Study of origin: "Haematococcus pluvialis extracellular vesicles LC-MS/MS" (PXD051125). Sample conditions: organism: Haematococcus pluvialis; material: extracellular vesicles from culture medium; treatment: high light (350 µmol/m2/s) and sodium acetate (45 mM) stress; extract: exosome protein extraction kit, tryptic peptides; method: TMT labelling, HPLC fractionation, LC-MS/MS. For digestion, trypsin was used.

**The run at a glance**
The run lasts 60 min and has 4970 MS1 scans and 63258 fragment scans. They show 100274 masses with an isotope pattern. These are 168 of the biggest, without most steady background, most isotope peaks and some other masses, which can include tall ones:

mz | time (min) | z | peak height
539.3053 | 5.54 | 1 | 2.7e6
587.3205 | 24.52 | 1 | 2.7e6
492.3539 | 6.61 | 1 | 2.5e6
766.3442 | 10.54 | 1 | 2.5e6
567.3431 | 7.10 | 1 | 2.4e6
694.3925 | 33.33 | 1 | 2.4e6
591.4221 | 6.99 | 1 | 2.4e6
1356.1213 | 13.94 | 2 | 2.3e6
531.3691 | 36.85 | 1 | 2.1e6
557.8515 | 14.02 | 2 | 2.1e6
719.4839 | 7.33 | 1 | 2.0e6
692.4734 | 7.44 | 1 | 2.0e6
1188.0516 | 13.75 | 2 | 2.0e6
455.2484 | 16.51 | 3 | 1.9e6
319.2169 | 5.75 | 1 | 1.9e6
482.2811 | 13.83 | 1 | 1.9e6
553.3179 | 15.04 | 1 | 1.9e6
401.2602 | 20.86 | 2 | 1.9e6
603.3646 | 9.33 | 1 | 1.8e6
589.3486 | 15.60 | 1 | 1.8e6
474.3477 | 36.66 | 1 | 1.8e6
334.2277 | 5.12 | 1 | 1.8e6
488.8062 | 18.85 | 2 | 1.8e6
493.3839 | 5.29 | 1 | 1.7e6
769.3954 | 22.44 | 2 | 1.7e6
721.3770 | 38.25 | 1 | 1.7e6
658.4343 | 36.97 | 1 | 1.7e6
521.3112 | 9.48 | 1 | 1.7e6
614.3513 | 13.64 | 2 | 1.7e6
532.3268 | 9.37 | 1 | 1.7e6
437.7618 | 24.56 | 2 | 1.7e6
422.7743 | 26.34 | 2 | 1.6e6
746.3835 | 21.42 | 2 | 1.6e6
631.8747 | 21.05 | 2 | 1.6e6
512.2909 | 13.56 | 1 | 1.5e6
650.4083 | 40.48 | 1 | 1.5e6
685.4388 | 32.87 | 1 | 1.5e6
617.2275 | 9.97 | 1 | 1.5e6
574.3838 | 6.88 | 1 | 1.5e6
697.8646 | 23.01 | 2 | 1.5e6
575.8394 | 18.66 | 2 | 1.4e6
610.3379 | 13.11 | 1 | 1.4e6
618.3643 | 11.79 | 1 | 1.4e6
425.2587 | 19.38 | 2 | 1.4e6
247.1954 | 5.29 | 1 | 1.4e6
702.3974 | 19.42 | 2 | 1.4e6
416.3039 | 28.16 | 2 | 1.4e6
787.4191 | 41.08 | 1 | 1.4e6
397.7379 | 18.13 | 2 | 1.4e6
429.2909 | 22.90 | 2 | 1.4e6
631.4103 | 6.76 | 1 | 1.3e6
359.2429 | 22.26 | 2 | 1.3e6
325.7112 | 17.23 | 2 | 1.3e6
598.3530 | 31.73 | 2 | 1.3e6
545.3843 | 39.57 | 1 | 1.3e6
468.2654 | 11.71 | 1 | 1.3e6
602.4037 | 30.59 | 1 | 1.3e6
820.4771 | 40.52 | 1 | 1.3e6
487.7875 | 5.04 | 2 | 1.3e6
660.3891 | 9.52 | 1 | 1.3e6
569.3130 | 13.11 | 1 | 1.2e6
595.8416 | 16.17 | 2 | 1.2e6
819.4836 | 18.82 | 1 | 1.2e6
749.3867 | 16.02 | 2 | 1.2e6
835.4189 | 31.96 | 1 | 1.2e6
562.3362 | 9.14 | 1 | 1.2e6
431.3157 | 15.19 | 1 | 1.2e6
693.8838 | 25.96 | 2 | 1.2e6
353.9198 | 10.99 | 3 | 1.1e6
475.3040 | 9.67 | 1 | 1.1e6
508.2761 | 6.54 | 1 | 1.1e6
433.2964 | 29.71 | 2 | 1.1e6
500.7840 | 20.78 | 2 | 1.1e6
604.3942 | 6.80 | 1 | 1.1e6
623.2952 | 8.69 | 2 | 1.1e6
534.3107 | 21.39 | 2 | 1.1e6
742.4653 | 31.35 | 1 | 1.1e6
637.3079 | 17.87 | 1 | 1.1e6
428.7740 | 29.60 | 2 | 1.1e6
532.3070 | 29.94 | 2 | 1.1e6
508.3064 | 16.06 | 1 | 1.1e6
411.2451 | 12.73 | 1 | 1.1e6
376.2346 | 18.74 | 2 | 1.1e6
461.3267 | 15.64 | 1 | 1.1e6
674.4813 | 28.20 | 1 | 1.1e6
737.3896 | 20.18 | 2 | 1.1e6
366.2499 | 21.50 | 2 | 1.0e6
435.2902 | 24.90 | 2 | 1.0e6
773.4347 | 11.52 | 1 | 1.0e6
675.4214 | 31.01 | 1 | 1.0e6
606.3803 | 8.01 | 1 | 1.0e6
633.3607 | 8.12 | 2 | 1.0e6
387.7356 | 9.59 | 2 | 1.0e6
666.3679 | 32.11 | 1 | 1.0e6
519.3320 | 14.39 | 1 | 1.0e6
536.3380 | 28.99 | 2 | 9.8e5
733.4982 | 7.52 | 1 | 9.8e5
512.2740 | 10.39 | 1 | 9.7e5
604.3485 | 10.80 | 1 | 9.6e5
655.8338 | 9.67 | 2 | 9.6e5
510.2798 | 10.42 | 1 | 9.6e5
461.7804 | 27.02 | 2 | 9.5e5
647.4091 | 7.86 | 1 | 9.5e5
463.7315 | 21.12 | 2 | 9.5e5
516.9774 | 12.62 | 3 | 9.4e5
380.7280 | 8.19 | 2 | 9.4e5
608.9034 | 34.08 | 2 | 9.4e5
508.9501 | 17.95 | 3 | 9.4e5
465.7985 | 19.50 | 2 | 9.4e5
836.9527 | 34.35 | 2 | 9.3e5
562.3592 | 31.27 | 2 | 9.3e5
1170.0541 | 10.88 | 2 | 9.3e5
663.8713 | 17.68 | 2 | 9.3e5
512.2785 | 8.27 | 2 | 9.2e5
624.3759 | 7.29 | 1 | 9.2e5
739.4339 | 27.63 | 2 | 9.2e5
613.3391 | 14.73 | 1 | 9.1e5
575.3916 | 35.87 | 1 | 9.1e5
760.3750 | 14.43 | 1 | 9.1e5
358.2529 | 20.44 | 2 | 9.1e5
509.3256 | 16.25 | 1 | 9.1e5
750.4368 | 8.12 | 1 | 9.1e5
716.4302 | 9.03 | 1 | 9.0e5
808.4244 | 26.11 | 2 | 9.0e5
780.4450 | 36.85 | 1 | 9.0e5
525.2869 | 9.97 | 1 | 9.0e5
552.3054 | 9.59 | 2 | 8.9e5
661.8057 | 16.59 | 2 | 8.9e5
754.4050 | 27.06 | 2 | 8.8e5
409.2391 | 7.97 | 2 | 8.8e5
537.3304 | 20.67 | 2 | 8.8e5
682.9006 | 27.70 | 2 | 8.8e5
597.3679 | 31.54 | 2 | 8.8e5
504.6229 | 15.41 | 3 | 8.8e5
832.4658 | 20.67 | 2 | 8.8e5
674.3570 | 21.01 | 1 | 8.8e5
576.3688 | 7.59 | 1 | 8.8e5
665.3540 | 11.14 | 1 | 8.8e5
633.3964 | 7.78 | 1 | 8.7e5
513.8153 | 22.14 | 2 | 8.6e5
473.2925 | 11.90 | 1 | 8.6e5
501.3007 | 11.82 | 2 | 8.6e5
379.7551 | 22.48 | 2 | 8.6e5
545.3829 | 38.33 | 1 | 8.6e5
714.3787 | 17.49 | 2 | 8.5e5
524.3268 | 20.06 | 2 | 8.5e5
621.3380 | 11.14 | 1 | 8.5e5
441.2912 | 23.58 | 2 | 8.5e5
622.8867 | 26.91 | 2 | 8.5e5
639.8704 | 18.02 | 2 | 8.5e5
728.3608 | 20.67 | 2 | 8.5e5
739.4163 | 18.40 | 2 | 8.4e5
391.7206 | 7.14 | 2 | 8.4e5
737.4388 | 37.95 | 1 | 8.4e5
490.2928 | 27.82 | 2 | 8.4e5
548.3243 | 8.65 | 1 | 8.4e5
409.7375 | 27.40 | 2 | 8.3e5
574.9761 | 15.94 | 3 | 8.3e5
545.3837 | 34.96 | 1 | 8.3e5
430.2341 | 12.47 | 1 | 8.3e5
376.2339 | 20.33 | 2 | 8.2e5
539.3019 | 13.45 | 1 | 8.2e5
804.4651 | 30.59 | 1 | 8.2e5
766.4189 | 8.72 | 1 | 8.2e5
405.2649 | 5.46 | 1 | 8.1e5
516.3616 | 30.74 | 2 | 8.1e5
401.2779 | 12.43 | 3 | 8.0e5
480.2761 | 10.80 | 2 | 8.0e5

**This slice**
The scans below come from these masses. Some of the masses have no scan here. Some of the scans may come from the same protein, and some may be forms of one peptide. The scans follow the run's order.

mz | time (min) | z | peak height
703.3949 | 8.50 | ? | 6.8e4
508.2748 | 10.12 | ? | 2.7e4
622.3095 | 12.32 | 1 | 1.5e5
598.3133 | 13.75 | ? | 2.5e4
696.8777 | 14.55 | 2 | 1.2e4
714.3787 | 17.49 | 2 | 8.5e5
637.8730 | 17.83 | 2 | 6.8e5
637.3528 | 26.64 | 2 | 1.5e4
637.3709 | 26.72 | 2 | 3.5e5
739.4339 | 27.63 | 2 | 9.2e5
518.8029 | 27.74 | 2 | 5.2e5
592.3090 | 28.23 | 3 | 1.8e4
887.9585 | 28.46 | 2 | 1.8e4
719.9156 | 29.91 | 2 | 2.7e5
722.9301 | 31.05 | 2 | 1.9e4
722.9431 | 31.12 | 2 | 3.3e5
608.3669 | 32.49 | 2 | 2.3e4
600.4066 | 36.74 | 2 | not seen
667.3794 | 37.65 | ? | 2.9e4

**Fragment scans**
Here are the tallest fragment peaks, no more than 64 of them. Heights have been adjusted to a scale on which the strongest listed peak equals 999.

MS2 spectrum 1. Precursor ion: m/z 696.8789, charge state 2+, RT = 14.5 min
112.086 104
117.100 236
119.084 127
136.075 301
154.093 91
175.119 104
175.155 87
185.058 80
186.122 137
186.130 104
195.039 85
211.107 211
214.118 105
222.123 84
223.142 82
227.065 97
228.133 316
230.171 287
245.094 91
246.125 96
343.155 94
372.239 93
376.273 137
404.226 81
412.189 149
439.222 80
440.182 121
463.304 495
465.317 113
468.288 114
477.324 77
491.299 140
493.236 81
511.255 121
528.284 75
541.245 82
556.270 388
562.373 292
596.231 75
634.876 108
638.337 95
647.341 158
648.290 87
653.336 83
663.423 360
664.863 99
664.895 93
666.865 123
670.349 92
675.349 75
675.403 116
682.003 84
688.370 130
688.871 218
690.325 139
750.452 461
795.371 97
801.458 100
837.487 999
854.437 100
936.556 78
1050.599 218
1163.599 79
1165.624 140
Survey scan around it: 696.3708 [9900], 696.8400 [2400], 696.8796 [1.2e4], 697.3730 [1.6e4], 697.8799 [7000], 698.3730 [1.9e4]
ID: VQDNVSSTVSK(+229.16)
Match probability: 0.99
Ion assignments:
837.487 → y(6)
463.304 → y(2)
750.452 → y(5)
556.270 → b(5)
663.423 → y(4)
228.133 → b(2)
562.373 → y(3)
230.171 → whole tag
688.871 → parent-NH3++ 13C
1050.599 → y(8)
211.107 → b(2)-NH3
647.341 → y(10)++
1165.624 → y(9)
376.273 → y(1)
186.122 → int(NV-CO)
688.370 → parent-NH3++
440.182 → b(4)-NH3
214.118 → int(NV)
638.337 → y(10)-H2O++
343.155 → b(3)
936.556 → y(7)

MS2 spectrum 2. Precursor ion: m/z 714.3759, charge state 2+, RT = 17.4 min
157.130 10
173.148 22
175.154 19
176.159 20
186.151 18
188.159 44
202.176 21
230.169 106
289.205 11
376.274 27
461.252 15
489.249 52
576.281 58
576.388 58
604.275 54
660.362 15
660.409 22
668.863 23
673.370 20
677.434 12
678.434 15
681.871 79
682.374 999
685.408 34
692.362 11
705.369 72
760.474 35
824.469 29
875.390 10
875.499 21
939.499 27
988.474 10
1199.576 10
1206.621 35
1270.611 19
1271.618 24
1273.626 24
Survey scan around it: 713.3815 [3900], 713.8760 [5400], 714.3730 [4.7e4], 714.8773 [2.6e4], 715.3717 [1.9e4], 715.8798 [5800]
ID: (+229.16)-SGDDM(+15.99)TSLK(+229.16)
Match probability: 0.99
Ion assignments:
682.374 → parent-CH4SO++
230.169 → whole tag
705.369 → parent-H2O++
576.388 → y(3)
576.281 → a(4)
604.275 → b(4)
489.249 → b(3)
760.474 → y(5)-CH4SO
824.469 → y(5)
939.499 → y(6)
376.274 → y(1)
660.409 → y(4)-NH3
875.499 → y(6)-CH4SO
461.252 → a(3)
677.434 → y(4)
289.205 → a(1)
988.474 → b(8)-CH4SO
875.390 → b(7)-CH4SO

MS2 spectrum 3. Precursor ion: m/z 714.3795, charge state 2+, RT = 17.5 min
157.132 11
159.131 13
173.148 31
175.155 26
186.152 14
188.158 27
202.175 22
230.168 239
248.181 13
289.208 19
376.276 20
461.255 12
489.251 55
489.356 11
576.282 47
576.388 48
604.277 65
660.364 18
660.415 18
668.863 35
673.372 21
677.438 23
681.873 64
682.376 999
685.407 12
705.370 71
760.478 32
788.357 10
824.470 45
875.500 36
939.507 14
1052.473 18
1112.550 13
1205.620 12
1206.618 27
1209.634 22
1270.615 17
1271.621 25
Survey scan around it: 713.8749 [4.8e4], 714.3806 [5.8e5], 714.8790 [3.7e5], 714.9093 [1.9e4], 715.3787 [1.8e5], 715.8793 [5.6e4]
The same precursor as scan 2 and at about the same time. Shared peaks include scan 2's b(3), b(4), y(1), y(3), y(4), y(5) and y(6).
ID: (+229.16)-SGDDM(+15.99)TSLK(+229.16)
Match probability: 0.99
Ion assignments:
682.376 → parent-CH4SO++
230.168 → whole tag
705.370 → parent-H2O++
604.277 → b(4)
489.251 → b(3)
576.388 → y(3)
576.282 → a(4)
824.470 → y(5)
875.500 → y(6)-CH4SO
760.478 → y(5)-CH4SO
677.438 → y(4)
376.276 → y(1)
289.208 → a(1)
660.415 → y(4)-NH3
1052.473 → b(8)
939.507 → y(6)
461.255 → a(3)
489.356 → y(2)
788.357 → b(6)-CH4SO

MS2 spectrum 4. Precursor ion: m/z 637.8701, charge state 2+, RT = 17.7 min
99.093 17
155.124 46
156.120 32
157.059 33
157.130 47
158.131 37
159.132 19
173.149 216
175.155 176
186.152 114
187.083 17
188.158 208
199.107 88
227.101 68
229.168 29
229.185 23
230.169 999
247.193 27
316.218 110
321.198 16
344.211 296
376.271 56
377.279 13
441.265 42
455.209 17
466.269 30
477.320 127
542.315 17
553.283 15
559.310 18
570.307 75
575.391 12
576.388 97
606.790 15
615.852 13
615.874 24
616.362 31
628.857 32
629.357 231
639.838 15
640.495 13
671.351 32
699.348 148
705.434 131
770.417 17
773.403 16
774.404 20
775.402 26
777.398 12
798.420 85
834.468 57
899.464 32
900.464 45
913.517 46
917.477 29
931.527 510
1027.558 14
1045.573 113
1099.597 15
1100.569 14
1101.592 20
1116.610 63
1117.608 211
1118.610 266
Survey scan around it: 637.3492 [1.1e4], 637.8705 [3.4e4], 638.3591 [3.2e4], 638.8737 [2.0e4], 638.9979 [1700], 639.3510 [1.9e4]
ID: (+229.16)-NPEEVTK(+229.16)
Match probability: 0.99
Ion assignments:
230.169 → whole tag
931.527 → y(6)
344.211 → b(1)
629.357 → parent-NH3++
699.348 → b(4)
705.434 → y(4)
477.320 → y(2)
316.218 → a(1)
576.388 → y(3)
798.420 → b(5)
570.307 → b(3)
834.468 → y(5)
376.271 → y(1)
913.517 → y(6)-H2O
441.265 → b(2)
899.464 → b(6)
628.857 → parent-H2O++
671.351 → a(4)
466.269 → y(6)++
770.417 → a(5)
455.209 → int(PEEV)
542.315 → a(3)
553.283 → b(3)-NH3

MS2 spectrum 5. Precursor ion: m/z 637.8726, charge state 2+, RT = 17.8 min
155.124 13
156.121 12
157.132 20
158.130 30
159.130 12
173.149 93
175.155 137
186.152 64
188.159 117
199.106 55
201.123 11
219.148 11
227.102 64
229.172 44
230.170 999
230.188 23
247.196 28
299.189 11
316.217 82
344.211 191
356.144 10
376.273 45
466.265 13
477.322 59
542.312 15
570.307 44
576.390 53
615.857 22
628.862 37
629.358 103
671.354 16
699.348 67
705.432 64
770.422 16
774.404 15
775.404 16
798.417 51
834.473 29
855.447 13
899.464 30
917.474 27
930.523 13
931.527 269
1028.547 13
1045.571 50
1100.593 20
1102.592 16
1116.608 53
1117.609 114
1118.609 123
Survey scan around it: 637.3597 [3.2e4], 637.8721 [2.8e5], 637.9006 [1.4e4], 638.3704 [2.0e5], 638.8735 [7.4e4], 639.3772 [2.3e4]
Same precursor as scan 4 and at about the same time. Recurring here: scan 4's b(6), y(1), y(2), y(3), y(4), y(5), y(6) and y(6)++.
ID: (+229.16)-NPEEVTK(+229.16)
Match probability: 0.99
Ion assignments:
230.170 → whole tag
931.527 → y(6)
344.211 → b(1)
629.358 → parent-NH3++
316.217 → a(1)
699.348 → b(4)
705.432 → y(4)
477.322 → y(2)
576.390 → y(3)
798.417 → b(5)
376.273 → y(1)
570.307 → b(3)
628.862 → parent-H2O++
899.464 → b(6)
834.473 → y(5)
671.354 → a(4)
770.422 → a(5)
542.312 → a(3)
466.265 → y(6)++
356.144 → int(PEE)

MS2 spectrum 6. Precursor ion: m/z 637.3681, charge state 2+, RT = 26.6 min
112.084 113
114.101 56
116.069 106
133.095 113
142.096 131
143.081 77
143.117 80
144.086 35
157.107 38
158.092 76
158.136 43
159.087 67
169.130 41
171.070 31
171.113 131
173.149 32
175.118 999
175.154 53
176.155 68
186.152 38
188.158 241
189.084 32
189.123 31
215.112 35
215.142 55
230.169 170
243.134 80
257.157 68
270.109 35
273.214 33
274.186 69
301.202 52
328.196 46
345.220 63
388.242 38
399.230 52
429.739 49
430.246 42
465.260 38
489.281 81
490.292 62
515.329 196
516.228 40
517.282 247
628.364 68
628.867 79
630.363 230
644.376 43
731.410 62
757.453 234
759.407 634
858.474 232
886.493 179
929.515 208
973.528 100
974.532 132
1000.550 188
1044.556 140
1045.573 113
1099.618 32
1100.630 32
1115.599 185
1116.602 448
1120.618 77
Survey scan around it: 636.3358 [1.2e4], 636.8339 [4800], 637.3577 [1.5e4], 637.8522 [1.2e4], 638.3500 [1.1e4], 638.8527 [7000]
ID: (+229.16)-ASEIEVAAVR
Match probability: 0.99
Ion assignments:
175.118 → y(1)
759.407 → b(5)
517.282 → b(3)
757.453 → y(7)
858.474 → b(6)
630.363 → b(4)
929.515 → b(7)
515.329 → y(5)
1000.550 → b(8)
886.493 → y(8)
230.169 → whole tag
171.113 → int(VA)
973.528 → y(9)
489.281 → a(3)
243.134 → int(EI)
143.117 → int(VA-CO)
628.867 → parent-NH3++
143.081 → int(AA)
158.092 → y(1)-NH3
274.186 → y(2)
257.157 → y(2)-NH3
628.364 → parent-H2O++
345.220 → y(3)
731.410 → a(5)
301.202 → b(1)
399.230 → y(4)-NH3
328.196 → y(3)-NH3
644.376 → y(6)
157.107 → y(1)-H2O
388.242 → b(2)
273.214 → a(1)
1100.630 → b(9) 13C
1099.618 → b(9)

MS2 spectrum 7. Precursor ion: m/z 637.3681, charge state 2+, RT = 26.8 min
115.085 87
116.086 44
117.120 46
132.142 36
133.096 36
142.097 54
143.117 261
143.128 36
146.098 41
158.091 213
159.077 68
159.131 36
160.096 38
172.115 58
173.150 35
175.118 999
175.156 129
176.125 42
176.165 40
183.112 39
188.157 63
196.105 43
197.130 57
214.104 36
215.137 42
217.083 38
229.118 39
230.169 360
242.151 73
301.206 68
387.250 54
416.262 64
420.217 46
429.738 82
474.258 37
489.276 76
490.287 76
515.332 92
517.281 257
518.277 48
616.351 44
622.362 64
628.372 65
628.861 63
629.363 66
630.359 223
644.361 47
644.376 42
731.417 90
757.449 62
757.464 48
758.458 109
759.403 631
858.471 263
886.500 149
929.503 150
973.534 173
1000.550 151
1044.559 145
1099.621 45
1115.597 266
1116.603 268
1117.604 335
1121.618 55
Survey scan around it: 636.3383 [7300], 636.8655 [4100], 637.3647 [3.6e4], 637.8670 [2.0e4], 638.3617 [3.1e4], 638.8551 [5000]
Same precursor as scan 6 and at about the same time. Shared peaks include that scan's b(8), b(9), y(1), y(5), y(6), y(7), y(8) and y(9).
ID: (+229.16)-ASEIEVAAVR
Match probability: 0.99
Ion assignments:
175.118 → y(1)
759.403 → b(5)
230.169 → whole tag
858.471 → b(6)
517.281 → b(3)
630.359 → b(4)
158.091 → y(1)-NH3
973.534 → y(9)
1000.550 → b(8)
929.503 → b(7)
886.500 → y(8)
515.332 → y(5)
731.417 → a(5)
242.151 → int(VAA)
301.206 → b(1)
629.363 → parent-NH3++ 13C
628.372 → parent-H2O++
416.262 → y(4)
628.861 → parent-NH3++
757.464 → y(7)
1099.621 → b(9)
644.376 → y(6)
229.118 → int(EV)
217.083 → int(SE)

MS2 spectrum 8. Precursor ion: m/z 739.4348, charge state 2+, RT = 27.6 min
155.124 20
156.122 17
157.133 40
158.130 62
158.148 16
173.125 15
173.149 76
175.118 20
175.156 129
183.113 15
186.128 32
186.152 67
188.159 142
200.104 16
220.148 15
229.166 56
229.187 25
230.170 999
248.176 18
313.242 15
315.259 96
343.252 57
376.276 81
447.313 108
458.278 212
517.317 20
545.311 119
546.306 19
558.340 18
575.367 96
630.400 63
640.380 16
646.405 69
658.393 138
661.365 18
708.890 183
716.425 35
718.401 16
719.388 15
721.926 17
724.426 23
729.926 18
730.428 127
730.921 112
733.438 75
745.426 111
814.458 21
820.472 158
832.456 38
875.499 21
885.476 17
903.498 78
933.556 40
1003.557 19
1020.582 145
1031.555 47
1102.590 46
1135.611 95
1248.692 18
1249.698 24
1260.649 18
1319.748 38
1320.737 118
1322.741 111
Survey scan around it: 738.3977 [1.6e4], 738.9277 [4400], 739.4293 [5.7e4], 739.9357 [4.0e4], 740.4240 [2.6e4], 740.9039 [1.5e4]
ID: (+229.16)-IDSLSSAQAK(+229.16)
Match probability: 0.99
Ion assignments:
230.170 → whole tag
458.278 → b(2)
820.472 → y(6)
1020.582 → y(8)
658.393 → b(4)
730.428 → parent-H2O++
545.311 → b(3)
730.921 → parent-NH3++
745.426 → b(5)
447.313 → y(2)
315.259 → a(1)
575.367 → y(3)
1135.611 → y(9)
376.276 → y(1)
903.498 → b(7)
733.438 → y(5)
646.405 → y(4)
630.400 → a(4)
343.252 → b(1)
1031.555 → b(8)
1102.590 → b(9)
933.556 → y(7)
832.456 → b(6)
814.458 → b(6)-H2O
875.499 → a(7)
517.317 → a(3)
1003.557 → y(8)-NH3
558.340 → y(3)-NH3
885.476 → b(7)-H2O
640.380 → b(4)-H2O
200.104 → int(AQ)

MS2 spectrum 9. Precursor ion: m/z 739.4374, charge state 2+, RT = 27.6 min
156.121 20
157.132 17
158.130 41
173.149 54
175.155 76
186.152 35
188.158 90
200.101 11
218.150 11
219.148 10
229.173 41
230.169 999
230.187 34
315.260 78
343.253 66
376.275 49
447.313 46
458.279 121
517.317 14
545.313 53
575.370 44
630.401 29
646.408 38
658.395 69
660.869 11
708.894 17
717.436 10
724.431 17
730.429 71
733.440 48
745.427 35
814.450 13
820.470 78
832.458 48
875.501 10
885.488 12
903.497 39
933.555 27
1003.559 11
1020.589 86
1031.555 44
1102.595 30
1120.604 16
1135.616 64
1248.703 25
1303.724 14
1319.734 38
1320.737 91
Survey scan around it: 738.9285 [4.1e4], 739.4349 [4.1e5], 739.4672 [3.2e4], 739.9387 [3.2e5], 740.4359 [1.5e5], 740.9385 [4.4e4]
Same precursor as scan 8 and at about the same time. The peaks in common include that scan's y(2), y(3), y(4), y(5), y(6), y(7), y(8) and y(9).
ID: (+229.16)-IDSLSSAQAK(+229.16)
Match probability: 0.99
Ion assignments:
230.169 → whole tag
458.279 → b(2)
1020.589 → y(8)
315.260 → a(1)
820.470 → y(6)
730.429 → parent-H2O++
658.395 → b(4)
343.253 → b(1)
1135.616 → y(9)
545.313 → b(3)
376.275 → y(1)
733.440 → y(5)
832.458 → b(6)
447.313 → y(2)
575.370 → y(3)
1031.555 → b(8)
903.497 → b(7)
646.408 → y(4)
745.427 → b(5)
1102.595 → b(9)
630.401 → a(4)
933.555 → y(7)
517.317 → a(3)
814.450 → b(6)-H2O
885.488 → b(7)-H2O
1003.559 → y(8)-NH3
200.101 → int(AQ)
875.501 → a(7)
717.436 → a(5)

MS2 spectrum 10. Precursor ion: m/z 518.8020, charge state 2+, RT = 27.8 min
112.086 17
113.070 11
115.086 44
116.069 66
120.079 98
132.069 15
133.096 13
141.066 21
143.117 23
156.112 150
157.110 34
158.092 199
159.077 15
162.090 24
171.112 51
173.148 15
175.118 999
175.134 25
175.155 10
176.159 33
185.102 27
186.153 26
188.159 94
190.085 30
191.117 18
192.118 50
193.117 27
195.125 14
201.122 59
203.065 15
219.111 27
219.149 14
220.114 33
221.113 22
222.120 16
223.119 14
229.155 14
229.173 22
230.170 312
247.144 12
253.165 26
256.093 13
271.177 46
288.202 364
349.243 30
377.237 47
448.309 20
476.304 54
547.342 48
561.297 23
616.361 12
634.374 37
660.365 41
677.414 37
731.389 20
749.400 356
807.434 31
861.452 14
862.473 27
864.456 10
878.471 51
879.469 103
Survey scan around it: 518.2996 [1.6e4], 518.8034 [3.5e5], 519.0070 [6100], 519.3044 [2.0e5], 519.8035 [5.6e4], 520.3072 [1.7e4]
ID: (+229.16)-FVASDIR
Match probability: 0.98
Ion assignments:
175.118 → y(1)
288.202 → y(2)
749.400 → b(5)
230.170 → whole tag
158.092 → y(1)-NH3
120.079 → immonium F
476.304 → b(2)
171.112 → int(VA)
547.342 → b(3)
377.237 → b(1)
271.177 → y(2)-NH3
660.365 → y(6)
634.374 → b(4)
349.243 → a(1)
143.117 → int(VA-CO)
561.297 → y(5)
141.066 → int(AS-H2O)
448.309 → a(2)
731.389 → b(5)-H2O
112.086 → immonium R-NH3
203.065 → int(SD)
159.077 → int(AS)
616.361 → b(4)-H2O

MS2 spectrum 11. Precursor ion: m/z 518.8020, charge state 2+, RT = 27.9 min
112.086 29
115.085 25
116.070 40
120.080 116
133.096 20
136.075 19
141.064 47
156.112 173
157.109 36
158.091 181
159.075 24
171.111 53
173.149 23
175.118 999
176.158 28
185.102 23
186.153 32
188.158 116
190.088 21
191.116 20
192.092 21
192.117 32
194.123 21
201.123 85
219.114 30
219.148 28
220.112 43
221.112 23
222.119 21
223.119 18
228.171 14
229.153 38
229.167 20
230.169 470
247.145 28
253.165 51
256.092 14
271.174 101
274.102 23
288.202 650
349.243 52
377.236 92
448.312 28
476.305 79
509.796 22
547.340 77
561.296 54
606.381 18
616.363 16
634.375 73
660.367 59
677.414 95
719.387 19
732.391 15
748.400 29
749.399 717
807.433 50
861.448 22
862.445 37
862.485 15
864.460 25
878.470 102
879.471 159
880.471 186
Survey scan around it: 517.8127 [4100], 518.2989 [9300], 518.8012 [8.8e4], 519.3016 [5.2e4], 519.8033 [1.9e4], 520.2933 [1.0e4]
The same precursor as scan 10 and at about the same time. Recurring here: that scan's b(2), b(3), b(4), b(5), y(1), y(2), y(5) and y(6).
ID: (+229.16)-FVASDIR
Match probability: 0.98
Ion assignments:
175.118 → y(1)
749.399 → b(5)
288.202 → y(2)
230.169 → whole tag
158.091 → y(1)-NH3
120.080 → immonium F
271.174 → y(2)-NH3
377.236 → b(1)
476.305 → b(2)
547.340 → b(3)
634.375 → b(4)
660.367 → y(6)
561.296 → y(5)
171.111 → int(VA)
349.243 → a(1)
141.064 → int(AS-H2O)
157.109 → y(1)-H2O
112.086 → immonium R-NH3
448.312 → a(2)
159.075 → int(AS)
274.102 → int(ASD)
509.796 → parent-H2O++
606.381 → a(4)
616.363 → b(4)-H2O
862.485 → b(6)
256.092 → int(ASD-H2O)

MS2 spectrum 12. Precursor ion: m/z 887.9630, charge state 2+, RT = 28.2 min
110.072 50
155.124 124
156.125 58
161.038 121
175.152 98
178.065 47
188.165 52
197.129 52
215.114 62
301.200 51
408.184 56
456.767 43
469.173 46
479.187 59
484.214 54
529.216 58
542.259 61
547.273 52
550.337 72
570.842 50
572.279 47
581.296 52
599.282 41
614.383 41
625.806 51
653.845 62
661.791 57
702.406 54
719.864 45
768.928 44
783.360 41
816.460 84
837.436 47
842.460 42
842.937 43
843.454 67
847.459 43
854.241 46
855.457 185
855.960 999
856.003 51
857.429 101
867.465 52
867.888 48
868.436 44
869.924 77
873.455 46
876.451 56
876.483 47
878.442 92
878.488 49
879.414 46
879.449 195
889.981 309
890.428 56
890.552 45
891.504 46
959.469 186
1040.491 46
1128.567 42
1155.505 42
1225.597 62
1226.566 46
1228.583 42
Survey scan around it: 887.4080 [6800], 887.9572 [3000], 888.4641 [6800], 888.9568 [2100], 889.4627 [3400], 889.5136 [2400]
ID: (+229.16)-RAPFDM(+15.99)FDSSK(+229.16)
Match probability: 0.60
Ion assignments:
855.960 → parent-CH4SO++
879.449 → parent-NH3++
959.469 → y(6)
816.460 → b(5)
550.337 → y(3)
1225.597 → b(8)
547.273 → b(7)-NH3++

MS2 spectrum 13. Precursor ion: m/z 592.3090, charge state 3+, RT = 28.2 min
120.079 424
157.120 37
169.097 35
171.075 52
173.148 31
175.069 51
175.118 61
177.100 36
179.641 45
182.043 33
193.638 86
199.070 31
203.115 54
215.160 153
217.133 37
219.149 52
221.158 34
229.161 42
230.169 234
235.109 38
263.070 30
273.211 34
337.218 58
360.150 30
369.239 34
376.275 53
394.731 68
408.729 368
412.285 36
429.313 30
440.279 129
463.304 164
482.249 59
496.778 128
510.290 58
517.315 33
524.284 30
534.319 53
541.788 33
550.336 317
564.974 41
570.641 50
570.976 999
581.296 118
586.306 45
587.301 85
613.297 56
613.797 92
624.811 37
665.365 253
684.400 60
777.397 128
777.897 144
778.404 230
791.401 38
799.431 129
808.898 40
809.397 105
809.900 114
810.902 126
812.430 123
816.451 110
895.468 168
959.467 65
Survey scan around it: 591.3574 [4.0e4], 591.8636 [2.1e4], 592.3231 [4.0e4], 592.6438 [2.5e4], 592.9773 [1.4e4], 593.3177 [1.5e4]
ID: (+229.16)-RAPFDM(+15.99)FDSSK(+229.16)
Match probability: 0.99
Ion assignments:
570.976 → parent-CH4SO+++
120.079 → immonium F
408.729 → b(5)++
550.336 → y(3)
665.365 → y(4)
230.169 → whole tag
895.468 → y(6)-CH4SO
463.304 → y(2)
440.279 → b(2)-NH3
799.431 → b(5)-NH3
812.430 → y(5)
816.451 → b(5)
193.638 → b(1)++
959.467 → y(6)
684.400 → b(4)-NH3
482.249 → b(6)++
613.297 → b(8)++
376.275 → y(1)
586.306 → parent-H2O+++
229.161 → b(2)++
429.313 → a(2)

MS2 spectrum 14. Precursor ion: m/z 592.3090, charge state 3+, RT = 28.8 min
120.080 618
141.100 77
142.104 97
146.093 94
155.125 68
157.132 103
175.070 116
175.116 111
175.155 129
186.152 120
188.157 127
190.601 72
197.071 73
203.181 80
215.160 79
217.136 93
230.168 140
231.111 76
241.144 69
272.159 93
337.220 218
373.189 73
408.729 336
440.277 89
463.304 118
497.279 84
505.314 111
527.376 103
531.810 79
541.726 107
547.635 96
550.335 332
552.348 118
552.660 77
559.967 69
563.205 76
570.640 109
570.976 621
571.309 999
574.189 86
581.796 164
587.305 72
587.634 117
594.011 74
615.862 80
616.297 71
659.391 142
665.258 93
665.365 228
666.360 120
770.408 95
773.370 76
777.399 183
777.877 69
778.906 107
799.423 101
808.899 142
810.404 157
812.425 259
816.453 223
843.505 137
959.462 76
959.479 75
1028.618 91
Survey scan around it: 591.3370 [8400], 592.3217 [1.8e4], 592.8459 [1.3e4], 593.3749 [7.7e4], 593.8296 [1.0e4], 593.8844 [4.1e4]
The same precursor as scan 13. The peaks in common include scan 13's b(5), b(5)++, y(2), y(3), y(4), y(5) and y(6).
ID: (+229.16)-RAPFDM(+15.99)FDSSK(+229.16)
Match probability: 0.98
Ion assignments:
571.309 → parent-CH4SO+++ 13C
570.976 → parent-CH4SO+++
120.080 → immonium F
408.729 → b(5)++
550.335 → y(3)
812.425 → y(5)
665.365 → y(4)
816.453 → b(5)
230.168 → whole tag
463.304 → y(2)
799.423 → b(5)-NH3
440.277 → b(2)-NH3
959.462 → y(6)

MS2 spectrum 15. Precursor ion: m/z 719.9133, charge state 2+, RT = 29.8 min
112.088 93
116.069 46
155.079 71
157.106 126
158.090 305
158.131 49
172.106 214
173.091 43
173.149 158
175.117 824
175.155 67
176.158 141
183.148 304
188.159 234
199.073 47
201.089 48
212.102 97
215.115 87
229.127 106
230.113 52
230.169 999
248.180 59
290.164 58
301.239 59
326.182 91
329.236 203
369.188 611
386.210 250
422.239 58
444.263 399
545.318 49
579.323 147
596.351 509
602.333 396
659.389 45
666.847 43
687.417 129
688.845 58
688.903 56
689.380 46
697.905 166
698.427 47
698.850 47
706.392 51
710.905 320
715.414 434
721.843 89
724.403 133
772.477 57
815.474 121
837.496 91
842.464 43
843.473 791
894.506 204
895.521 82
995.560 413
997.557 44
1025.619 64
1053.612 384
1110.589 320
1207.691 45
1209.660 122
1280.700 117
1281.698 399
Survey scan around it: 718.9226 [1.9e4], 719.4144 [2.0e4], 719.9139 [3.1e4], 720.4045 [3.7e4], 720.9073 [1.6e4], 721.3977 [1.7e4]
ID: (+229.16)-VDTGLQPLPGGR
Match probability: 0.99
Ion assignments:
230.169 → whole tag
175.117 → y(1)
843.473 → b(6)
369.188 → y(4)-NH3
596.351 → y(6)
715.414 → b(5)
995.560 → y(10)
444.263 → b(2)
602.333 → b(4)
1053.612 → b(8)
1110.589 → y(11)
710.905 → parent-H2O++
158.090 → y(1)-NH3
386.210 → y(4)
894.506 → y(9)
329.236 → b(1)
579.323 → y(6)-NH3
724.403 → y(7)
687.417 → a(5)
157.106 → y(1)-H2O
815.474 → a(6)
212.102 → int(PGG)
837.496 → y(8)
215.115 → y(2)-NH3
1025.619 → a(8)
301.239 → a(1)
422.239 → int(PLPGG)
290.164 → y(6)-NH3++
545.318 → b(3)
1207.691 → b(10)

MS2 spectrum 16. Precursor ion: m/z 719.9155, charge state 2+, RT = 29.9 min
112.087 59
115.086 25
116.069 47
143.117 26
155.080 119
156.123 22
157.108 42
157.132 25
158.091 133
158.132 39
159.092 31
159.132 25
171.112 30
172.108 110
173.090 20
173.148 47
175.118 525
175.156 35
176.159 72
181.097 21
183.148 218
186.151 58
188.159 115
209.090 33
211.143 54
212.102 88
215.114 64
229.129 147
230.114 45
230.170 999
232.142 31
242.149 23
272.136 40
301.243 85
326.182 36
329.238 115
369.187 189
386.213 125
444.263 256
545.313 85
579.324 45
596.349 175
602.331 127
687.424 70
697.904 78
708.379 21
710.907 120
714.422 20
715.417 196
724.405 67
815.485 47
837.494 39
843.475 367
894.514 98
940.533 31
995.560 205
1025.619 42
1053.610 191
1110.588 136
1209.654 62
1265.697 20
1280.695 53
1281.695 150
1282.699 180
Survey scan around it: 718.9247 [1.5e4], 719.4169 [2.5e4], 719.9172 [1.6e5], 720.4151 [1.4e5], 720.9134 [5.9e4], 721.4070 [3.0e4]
The same precursor as scan 15 and at about the same time. Recurring here: scan 15's y(1), y(4), y(6), y(7), y(8), y(9), y(10) and y(11).
ID: (+229.16)-VDTGLQPLPGGR
Match probability: 0.99
Ion assignments:
230.170 → whole tag
175.118 → y(1)
843.475 → b(6)
444.263 → b(2)
183.148 → int(PL-CO)
995.560 → y(10)
715.417 → b(5)
1053.610 → b(8)
369.187 → y(4)-NH3
596.349 → y(6)
1110.588 → y(11)
158.091 → y(1)-NH3
602.331 → b(4)
386.213 → y(4)
710.907 → parent-H2O++
155.080 → int(PG)
329.238 → b(1)
894.514 → y(9)
212.102 → int(PGG)
301.243 → a(1)
545.313 → b(3)
687.424 → a(5)
724.405 → y(7)
215.114 → y(2)-NH3
112.087 → immonium R-NH3
211.143 → int(PL)
815.485 → a(6)
579.324 → y(6)-NH3
157.108 → y(1)-H2O
1025.619 → a(8)
272.136 → y(3)-NH3
837.494 → y(8)
940.533 → b(7)
232.142 → y(2)
171.112 → int(GL)
143.117 → int(GL-CO)
242.149 → int(LQ)

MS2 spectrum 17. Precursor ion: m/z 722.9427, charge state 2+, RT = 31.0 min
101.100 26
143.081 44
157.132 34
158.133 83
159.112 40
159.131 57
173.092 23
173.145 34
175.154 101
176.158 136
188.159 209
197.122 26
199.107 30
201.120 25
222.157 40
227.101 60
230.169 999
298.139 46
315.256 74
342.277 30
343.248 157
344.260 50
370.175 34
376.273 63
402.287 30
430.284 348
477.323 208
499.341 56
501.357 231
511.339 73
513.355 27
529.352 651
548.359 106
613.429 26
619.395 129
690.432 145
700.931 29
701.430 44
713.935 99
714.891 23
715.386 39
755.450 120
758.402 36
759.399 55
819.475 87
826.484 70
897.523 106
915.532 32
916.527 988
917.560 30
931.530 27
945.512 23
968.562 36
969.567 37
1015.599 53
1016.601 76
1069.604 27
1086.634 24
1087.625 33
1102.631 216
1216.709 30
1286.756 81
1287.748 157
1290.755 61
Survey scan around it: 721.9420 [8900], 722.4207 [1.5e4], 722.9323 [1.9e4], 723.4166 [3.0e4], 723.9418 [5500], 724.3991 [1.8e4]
ID: (+229.16)-ISVPEAAATK(+229.16)
Match probability: 0.99
Ion assignments:
230.169 → whole tag
916.527 → y(7)
529.352 → b(3)
430.284 → b(2)
501.357 → a(3)
1102.631 → y(9)
477.323 → y(2)
343.248 → b(1)
690.432 → y(5)
619.395 → y(4)
755.450 → b(5)
548.359 → y(3)
897.523 → b(7)
713.935 → parent-H2O++
819.475 → y(6)
315.256 → a(1)
511.339 → b(3)-H2O
826.484 → b(6)
376.273 → y(1)
227.101 → int(PE)
1015.599 → y(8)
298.139 → int(PEA)
143.081 → int(AA)
969.567 → b(8) 13C
968.562 → b(8)
402.287 → a(2)
199.107 → int(PE-CO)
1069.604 → b(9)
173.092 → int(AT)

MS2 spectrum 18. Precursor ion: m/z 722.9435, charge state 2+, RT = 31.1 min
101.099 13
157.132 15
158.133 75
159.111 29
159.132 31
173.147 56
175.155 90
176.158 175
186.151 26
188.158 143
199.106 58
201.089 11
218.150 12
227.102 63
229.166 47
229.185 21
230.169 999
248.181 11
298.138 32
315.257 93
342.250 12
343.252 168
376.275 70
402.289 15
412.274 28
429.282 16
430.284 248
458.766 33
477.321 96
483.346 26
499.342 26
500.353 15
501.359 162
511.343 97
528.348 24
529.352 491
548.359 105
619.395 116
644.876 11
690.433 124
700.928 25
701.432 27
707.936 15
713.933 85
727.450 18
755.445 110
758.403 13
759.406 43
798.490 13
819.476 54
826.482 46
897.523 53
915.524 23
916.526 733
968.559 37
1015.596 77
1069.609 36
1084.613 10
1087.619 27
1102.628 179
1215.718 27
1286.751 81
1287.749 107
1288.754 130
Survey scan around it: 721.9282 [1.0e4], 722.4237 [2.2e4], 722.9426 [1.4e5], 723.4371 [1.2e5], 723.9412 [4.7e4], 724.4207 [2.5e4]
Same precursor as scan 17 and at about the same time. The peaks in common include that scan's y(2), y(3), y(4), y(5), y(6), y(7), y(8) and y(9).
ID: (+229.16)-ISVPEAAATK(+229.16)
Match probability: 0.99
Ion assignments:
230.169 → whole tag
916.526 → y(7)
529.352 → b(3)
430.284 → b(2)
1102.628 → y(9)
343.252 → b(1)
501.359 → a(3)
690.433 → y(5)
619.395 → y(4)
755.445 → b(5)
548.359 → y(3)
511.343 → b(3)-H2O
477.321 → y(2)
315.257 → a(1)
713.933 → parent-H2O++
1015.596 → y(8)
376.275 → y(1)
227.102 → int(PE)
199.106 → int(PE-CO)
819.476 → y(6)
897.523 → b(7)
826.482 → b(6)
968.559 → b(8)
1069.609 → b(9)
458.766 → y(7)++
298.138 → int(PEA)
412.274 → b(2)-H2O
727.450 → a(5)
402.289 → a(2)
798.490 → a(6)
1084.613 → y(9)-H2O

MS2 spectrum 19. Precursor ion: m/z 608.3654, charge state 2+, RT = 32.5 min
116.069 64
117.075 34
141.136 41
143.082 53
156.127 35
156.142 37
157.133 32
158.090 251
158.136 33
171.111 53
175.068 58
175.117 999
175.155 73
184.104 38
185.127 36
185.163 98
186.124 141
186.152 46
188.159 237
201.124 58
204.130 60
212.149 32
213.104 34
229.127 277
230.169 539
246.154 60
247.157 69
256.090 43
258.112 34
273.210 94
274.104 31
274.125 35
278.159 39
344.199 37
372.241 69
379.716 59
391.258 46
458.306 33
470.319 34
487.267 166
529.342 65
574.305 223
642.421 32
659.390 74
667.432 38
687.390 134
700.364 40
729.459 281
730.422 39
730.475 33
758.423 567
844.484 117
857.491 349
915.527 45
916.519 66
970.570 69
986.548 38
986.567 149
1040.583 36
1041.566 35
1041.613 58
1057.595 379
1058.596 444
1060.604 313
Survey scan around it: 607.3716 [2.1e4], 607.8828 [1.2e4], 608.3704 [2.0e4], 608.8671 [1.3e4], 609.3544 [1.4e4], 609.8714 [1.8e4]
ID: (+229.16)-AADSIAVLAR
Match probability: 0.99
Ion assignments:
175.117 → y(1)
758.423 → b(6)
230.169 → whole tag
857.491 → b(7)
729.459 → y(7)
229.127 → y(2)-NH3
158.090 → y(1)-NH3
574.305 → b(4)
487.267 → b(3)
687.390 → b(5)
844.484 → y(8)
273.210 → a(1)
659.390 → a(5)
372.241 → b(2)
970.570 → b(8)
529.342 → y(5)
246.154 → y(2)
1041.613 → b(9)
171.111 → int(AV)
915.527 → y(9)
256.090 → int(ADS-H2O)
730.422 → a(6)
185.127 → int(IA)
458.306 → y(4)
642.421 → y(6)
157.133 → int(IA-CO)
274.104 → int(ADS)

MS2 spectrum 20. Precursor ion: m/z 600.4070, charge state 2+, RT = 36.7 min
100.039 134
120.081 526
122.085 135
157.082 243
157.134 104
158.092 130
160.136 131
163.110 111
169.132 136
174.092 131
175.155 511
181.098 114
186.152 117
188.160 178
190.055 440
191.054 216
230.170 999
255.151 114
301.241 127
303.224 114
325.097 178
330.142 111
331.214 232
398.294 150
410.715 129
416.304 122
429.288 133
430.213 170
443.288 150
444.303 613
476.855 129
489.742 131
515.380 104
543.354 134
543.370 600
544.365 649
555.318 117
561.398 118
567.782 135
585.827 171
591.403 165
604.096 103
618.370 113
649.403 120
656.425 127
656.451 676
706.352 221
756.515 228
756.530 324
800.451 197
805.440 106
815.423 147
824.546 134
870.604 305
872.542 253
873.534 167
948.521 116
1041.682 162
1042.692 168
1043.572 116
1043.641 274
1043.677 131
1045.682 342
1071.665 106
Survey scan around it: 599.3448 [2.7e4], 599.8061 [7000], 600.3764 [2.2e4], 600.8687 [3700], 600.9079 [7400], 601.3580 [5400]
ID: (+229.16)-TLVLPAK(+229.16)
Match probability: 0.90
Ion assignments:
230.170 → whole tag
656.451 → b(4)
544.365 → y(3)
444.303 → b(2)
543.370 → b(3)
331.214 → b(1)
756.515 → y(5)
591.403 → parent-H2O++
824.546 → b(6)
416.304 → a(2)
303.224 → a(1)
515.380 → a(3)

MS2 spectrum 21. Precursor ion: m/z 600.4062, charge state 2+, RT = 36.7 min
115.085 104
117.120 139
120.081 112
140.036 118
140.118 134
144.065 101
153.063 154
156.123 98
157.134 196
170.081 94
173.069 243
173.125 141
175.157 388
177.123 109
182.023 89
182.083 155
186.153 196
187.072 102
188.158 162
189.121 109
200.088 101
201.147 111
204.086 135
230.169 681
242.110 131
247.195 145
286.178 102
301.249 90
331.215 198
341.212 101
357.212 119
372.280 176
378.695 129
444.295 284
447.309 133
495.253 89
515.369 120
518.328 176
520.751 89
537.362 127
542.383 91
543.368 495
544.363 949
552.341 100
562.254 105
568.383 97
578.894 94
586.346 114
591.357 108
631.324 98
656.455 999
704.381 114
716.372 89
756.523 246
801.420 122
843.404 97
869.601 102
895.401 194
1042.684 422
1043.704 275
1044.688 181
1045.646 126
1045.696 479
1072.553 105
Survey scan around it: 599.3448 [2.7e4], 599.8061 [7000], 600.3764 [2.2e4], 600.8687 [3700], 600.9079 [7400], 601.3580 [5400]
The same precursor as scan 20 and at about the same time. Shared peaks include that scan's b(1), b(2), b(3), b(4), y(3) and y(5).
ID: (+229.16)-TLVLPAK(+229.16)
Match probability: 0.90
Ion assignments:
656.455 → b(4)
544.363 → y(3)
230.169 → whole tag
543.368 → b(3)
444.295 → b(2)
756.523 → y(5)
331.215 → b(1)
447.309 → y(2)
515.369 → a(3)
869.601 → y(6)

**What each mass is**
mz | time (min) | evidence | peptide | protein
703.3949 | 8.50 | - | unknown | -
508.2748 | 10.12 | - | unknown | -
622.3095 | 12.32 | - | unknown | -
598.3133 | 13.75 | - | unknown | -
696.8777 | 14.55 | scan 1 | VQDNVSSTVSK(+229.16) | Uncharacterized protein (A0A699ZNA9)
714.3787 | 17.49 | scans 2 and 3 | (+229.16)-SGDDM(+15.99)TSLK(+229.16) | Heat shock protein 90 (A0A6A0A6F3)
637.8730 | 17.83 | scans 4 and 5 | (+229.16)-NPEEVTK(+229.16) | Heat shock protein 90 (A0A6A0A6F3)
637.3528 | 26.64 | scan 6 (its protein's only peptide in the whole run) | (+229.16)-ASEIEVAAVR | Proteasome subunit alpha type (A0A699YJ26) (rests on one peptide)
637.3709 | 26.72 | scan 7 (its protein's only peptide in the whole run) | (+229.16)-ASEIEVAAVR | Proteasome subunit alpha type (A0A699YJ26) (rests on one peptide)
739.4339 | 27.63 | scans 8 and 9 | (+229.16)-IDSLSSAQAK(+229.16) | Transmembrane 9 superfamily member (A0A699YGR2)
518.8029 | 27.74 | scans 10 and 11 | (+229.16)-FVASDIR | Transmembrane 9 superfamily member (A0A699YGR2)
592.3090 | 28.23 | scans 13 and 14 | (+229.16)-RAPFDM(+15.99)FDSSK(+229.16) | Heat shock protein 90 (A0A6A0A6F3)
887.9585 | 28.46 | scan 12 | (+229.16)-RAPFDM(+15.99)FDSSK(+229.16) (uncertain) | Heat shock protein 90 (A0A6A0A6F3), if the peptide is right
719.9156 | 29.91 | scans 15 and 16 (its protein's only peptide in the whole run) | (+229.16)-VDTGLQPLPGGR | fructose-bisphosphate aldolase (A0A699ZF72) (rests on one peptide)
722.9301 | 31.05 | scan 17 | (+229.16)-ISVPEAAATK(+229.16) | Uncharacterized protein (A0A699ZNA9)
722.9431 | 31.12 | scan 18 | (+229.16)-ISVPEAAATK(+229.16) | Uncharacterized protein (A0A699ZNA9)
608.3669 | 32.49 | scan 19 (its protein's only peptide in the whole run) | (+229.16)-AADSIAVLAR | Protein phosphatase (A0A6A0AAT0) (rests on one peptide)
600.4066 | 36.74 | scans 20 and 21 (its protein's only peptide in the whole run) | (+229.16)-TLVLPAK(+229.16) | histidine--tRNA ligase (A0A699YBB3) (rests on one peptide)
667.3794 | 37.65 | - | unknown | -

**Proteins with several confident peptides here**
- Scans 1, 17 and 18: 2 peptides of Uncharacterized protein (HaLaN_13955, A0A699ZNA9, Haematococcus lacustris). These scans cover residues 85-94 and 227-237 of its 252 residues.
- Scans 2, 3, 4, 5, 13 and 14: 3 peptides of Heat shock protein 90 (HaLaN_26538, A0A6A0A6F3, Haematococcus lacustris). These scans cover residues 239-245, 285-295 and 409-417 of its 669 residues. Scan 12 may belong here too.
- Scans 8, 9, 10 and 11: 2 peptides of Transmembrane 9 superfamily member (HaLaN_04392, A0A699YGR2, Haematococcus lacustris). These scans cover residues 102-111 and 219-225 of its 435 residues.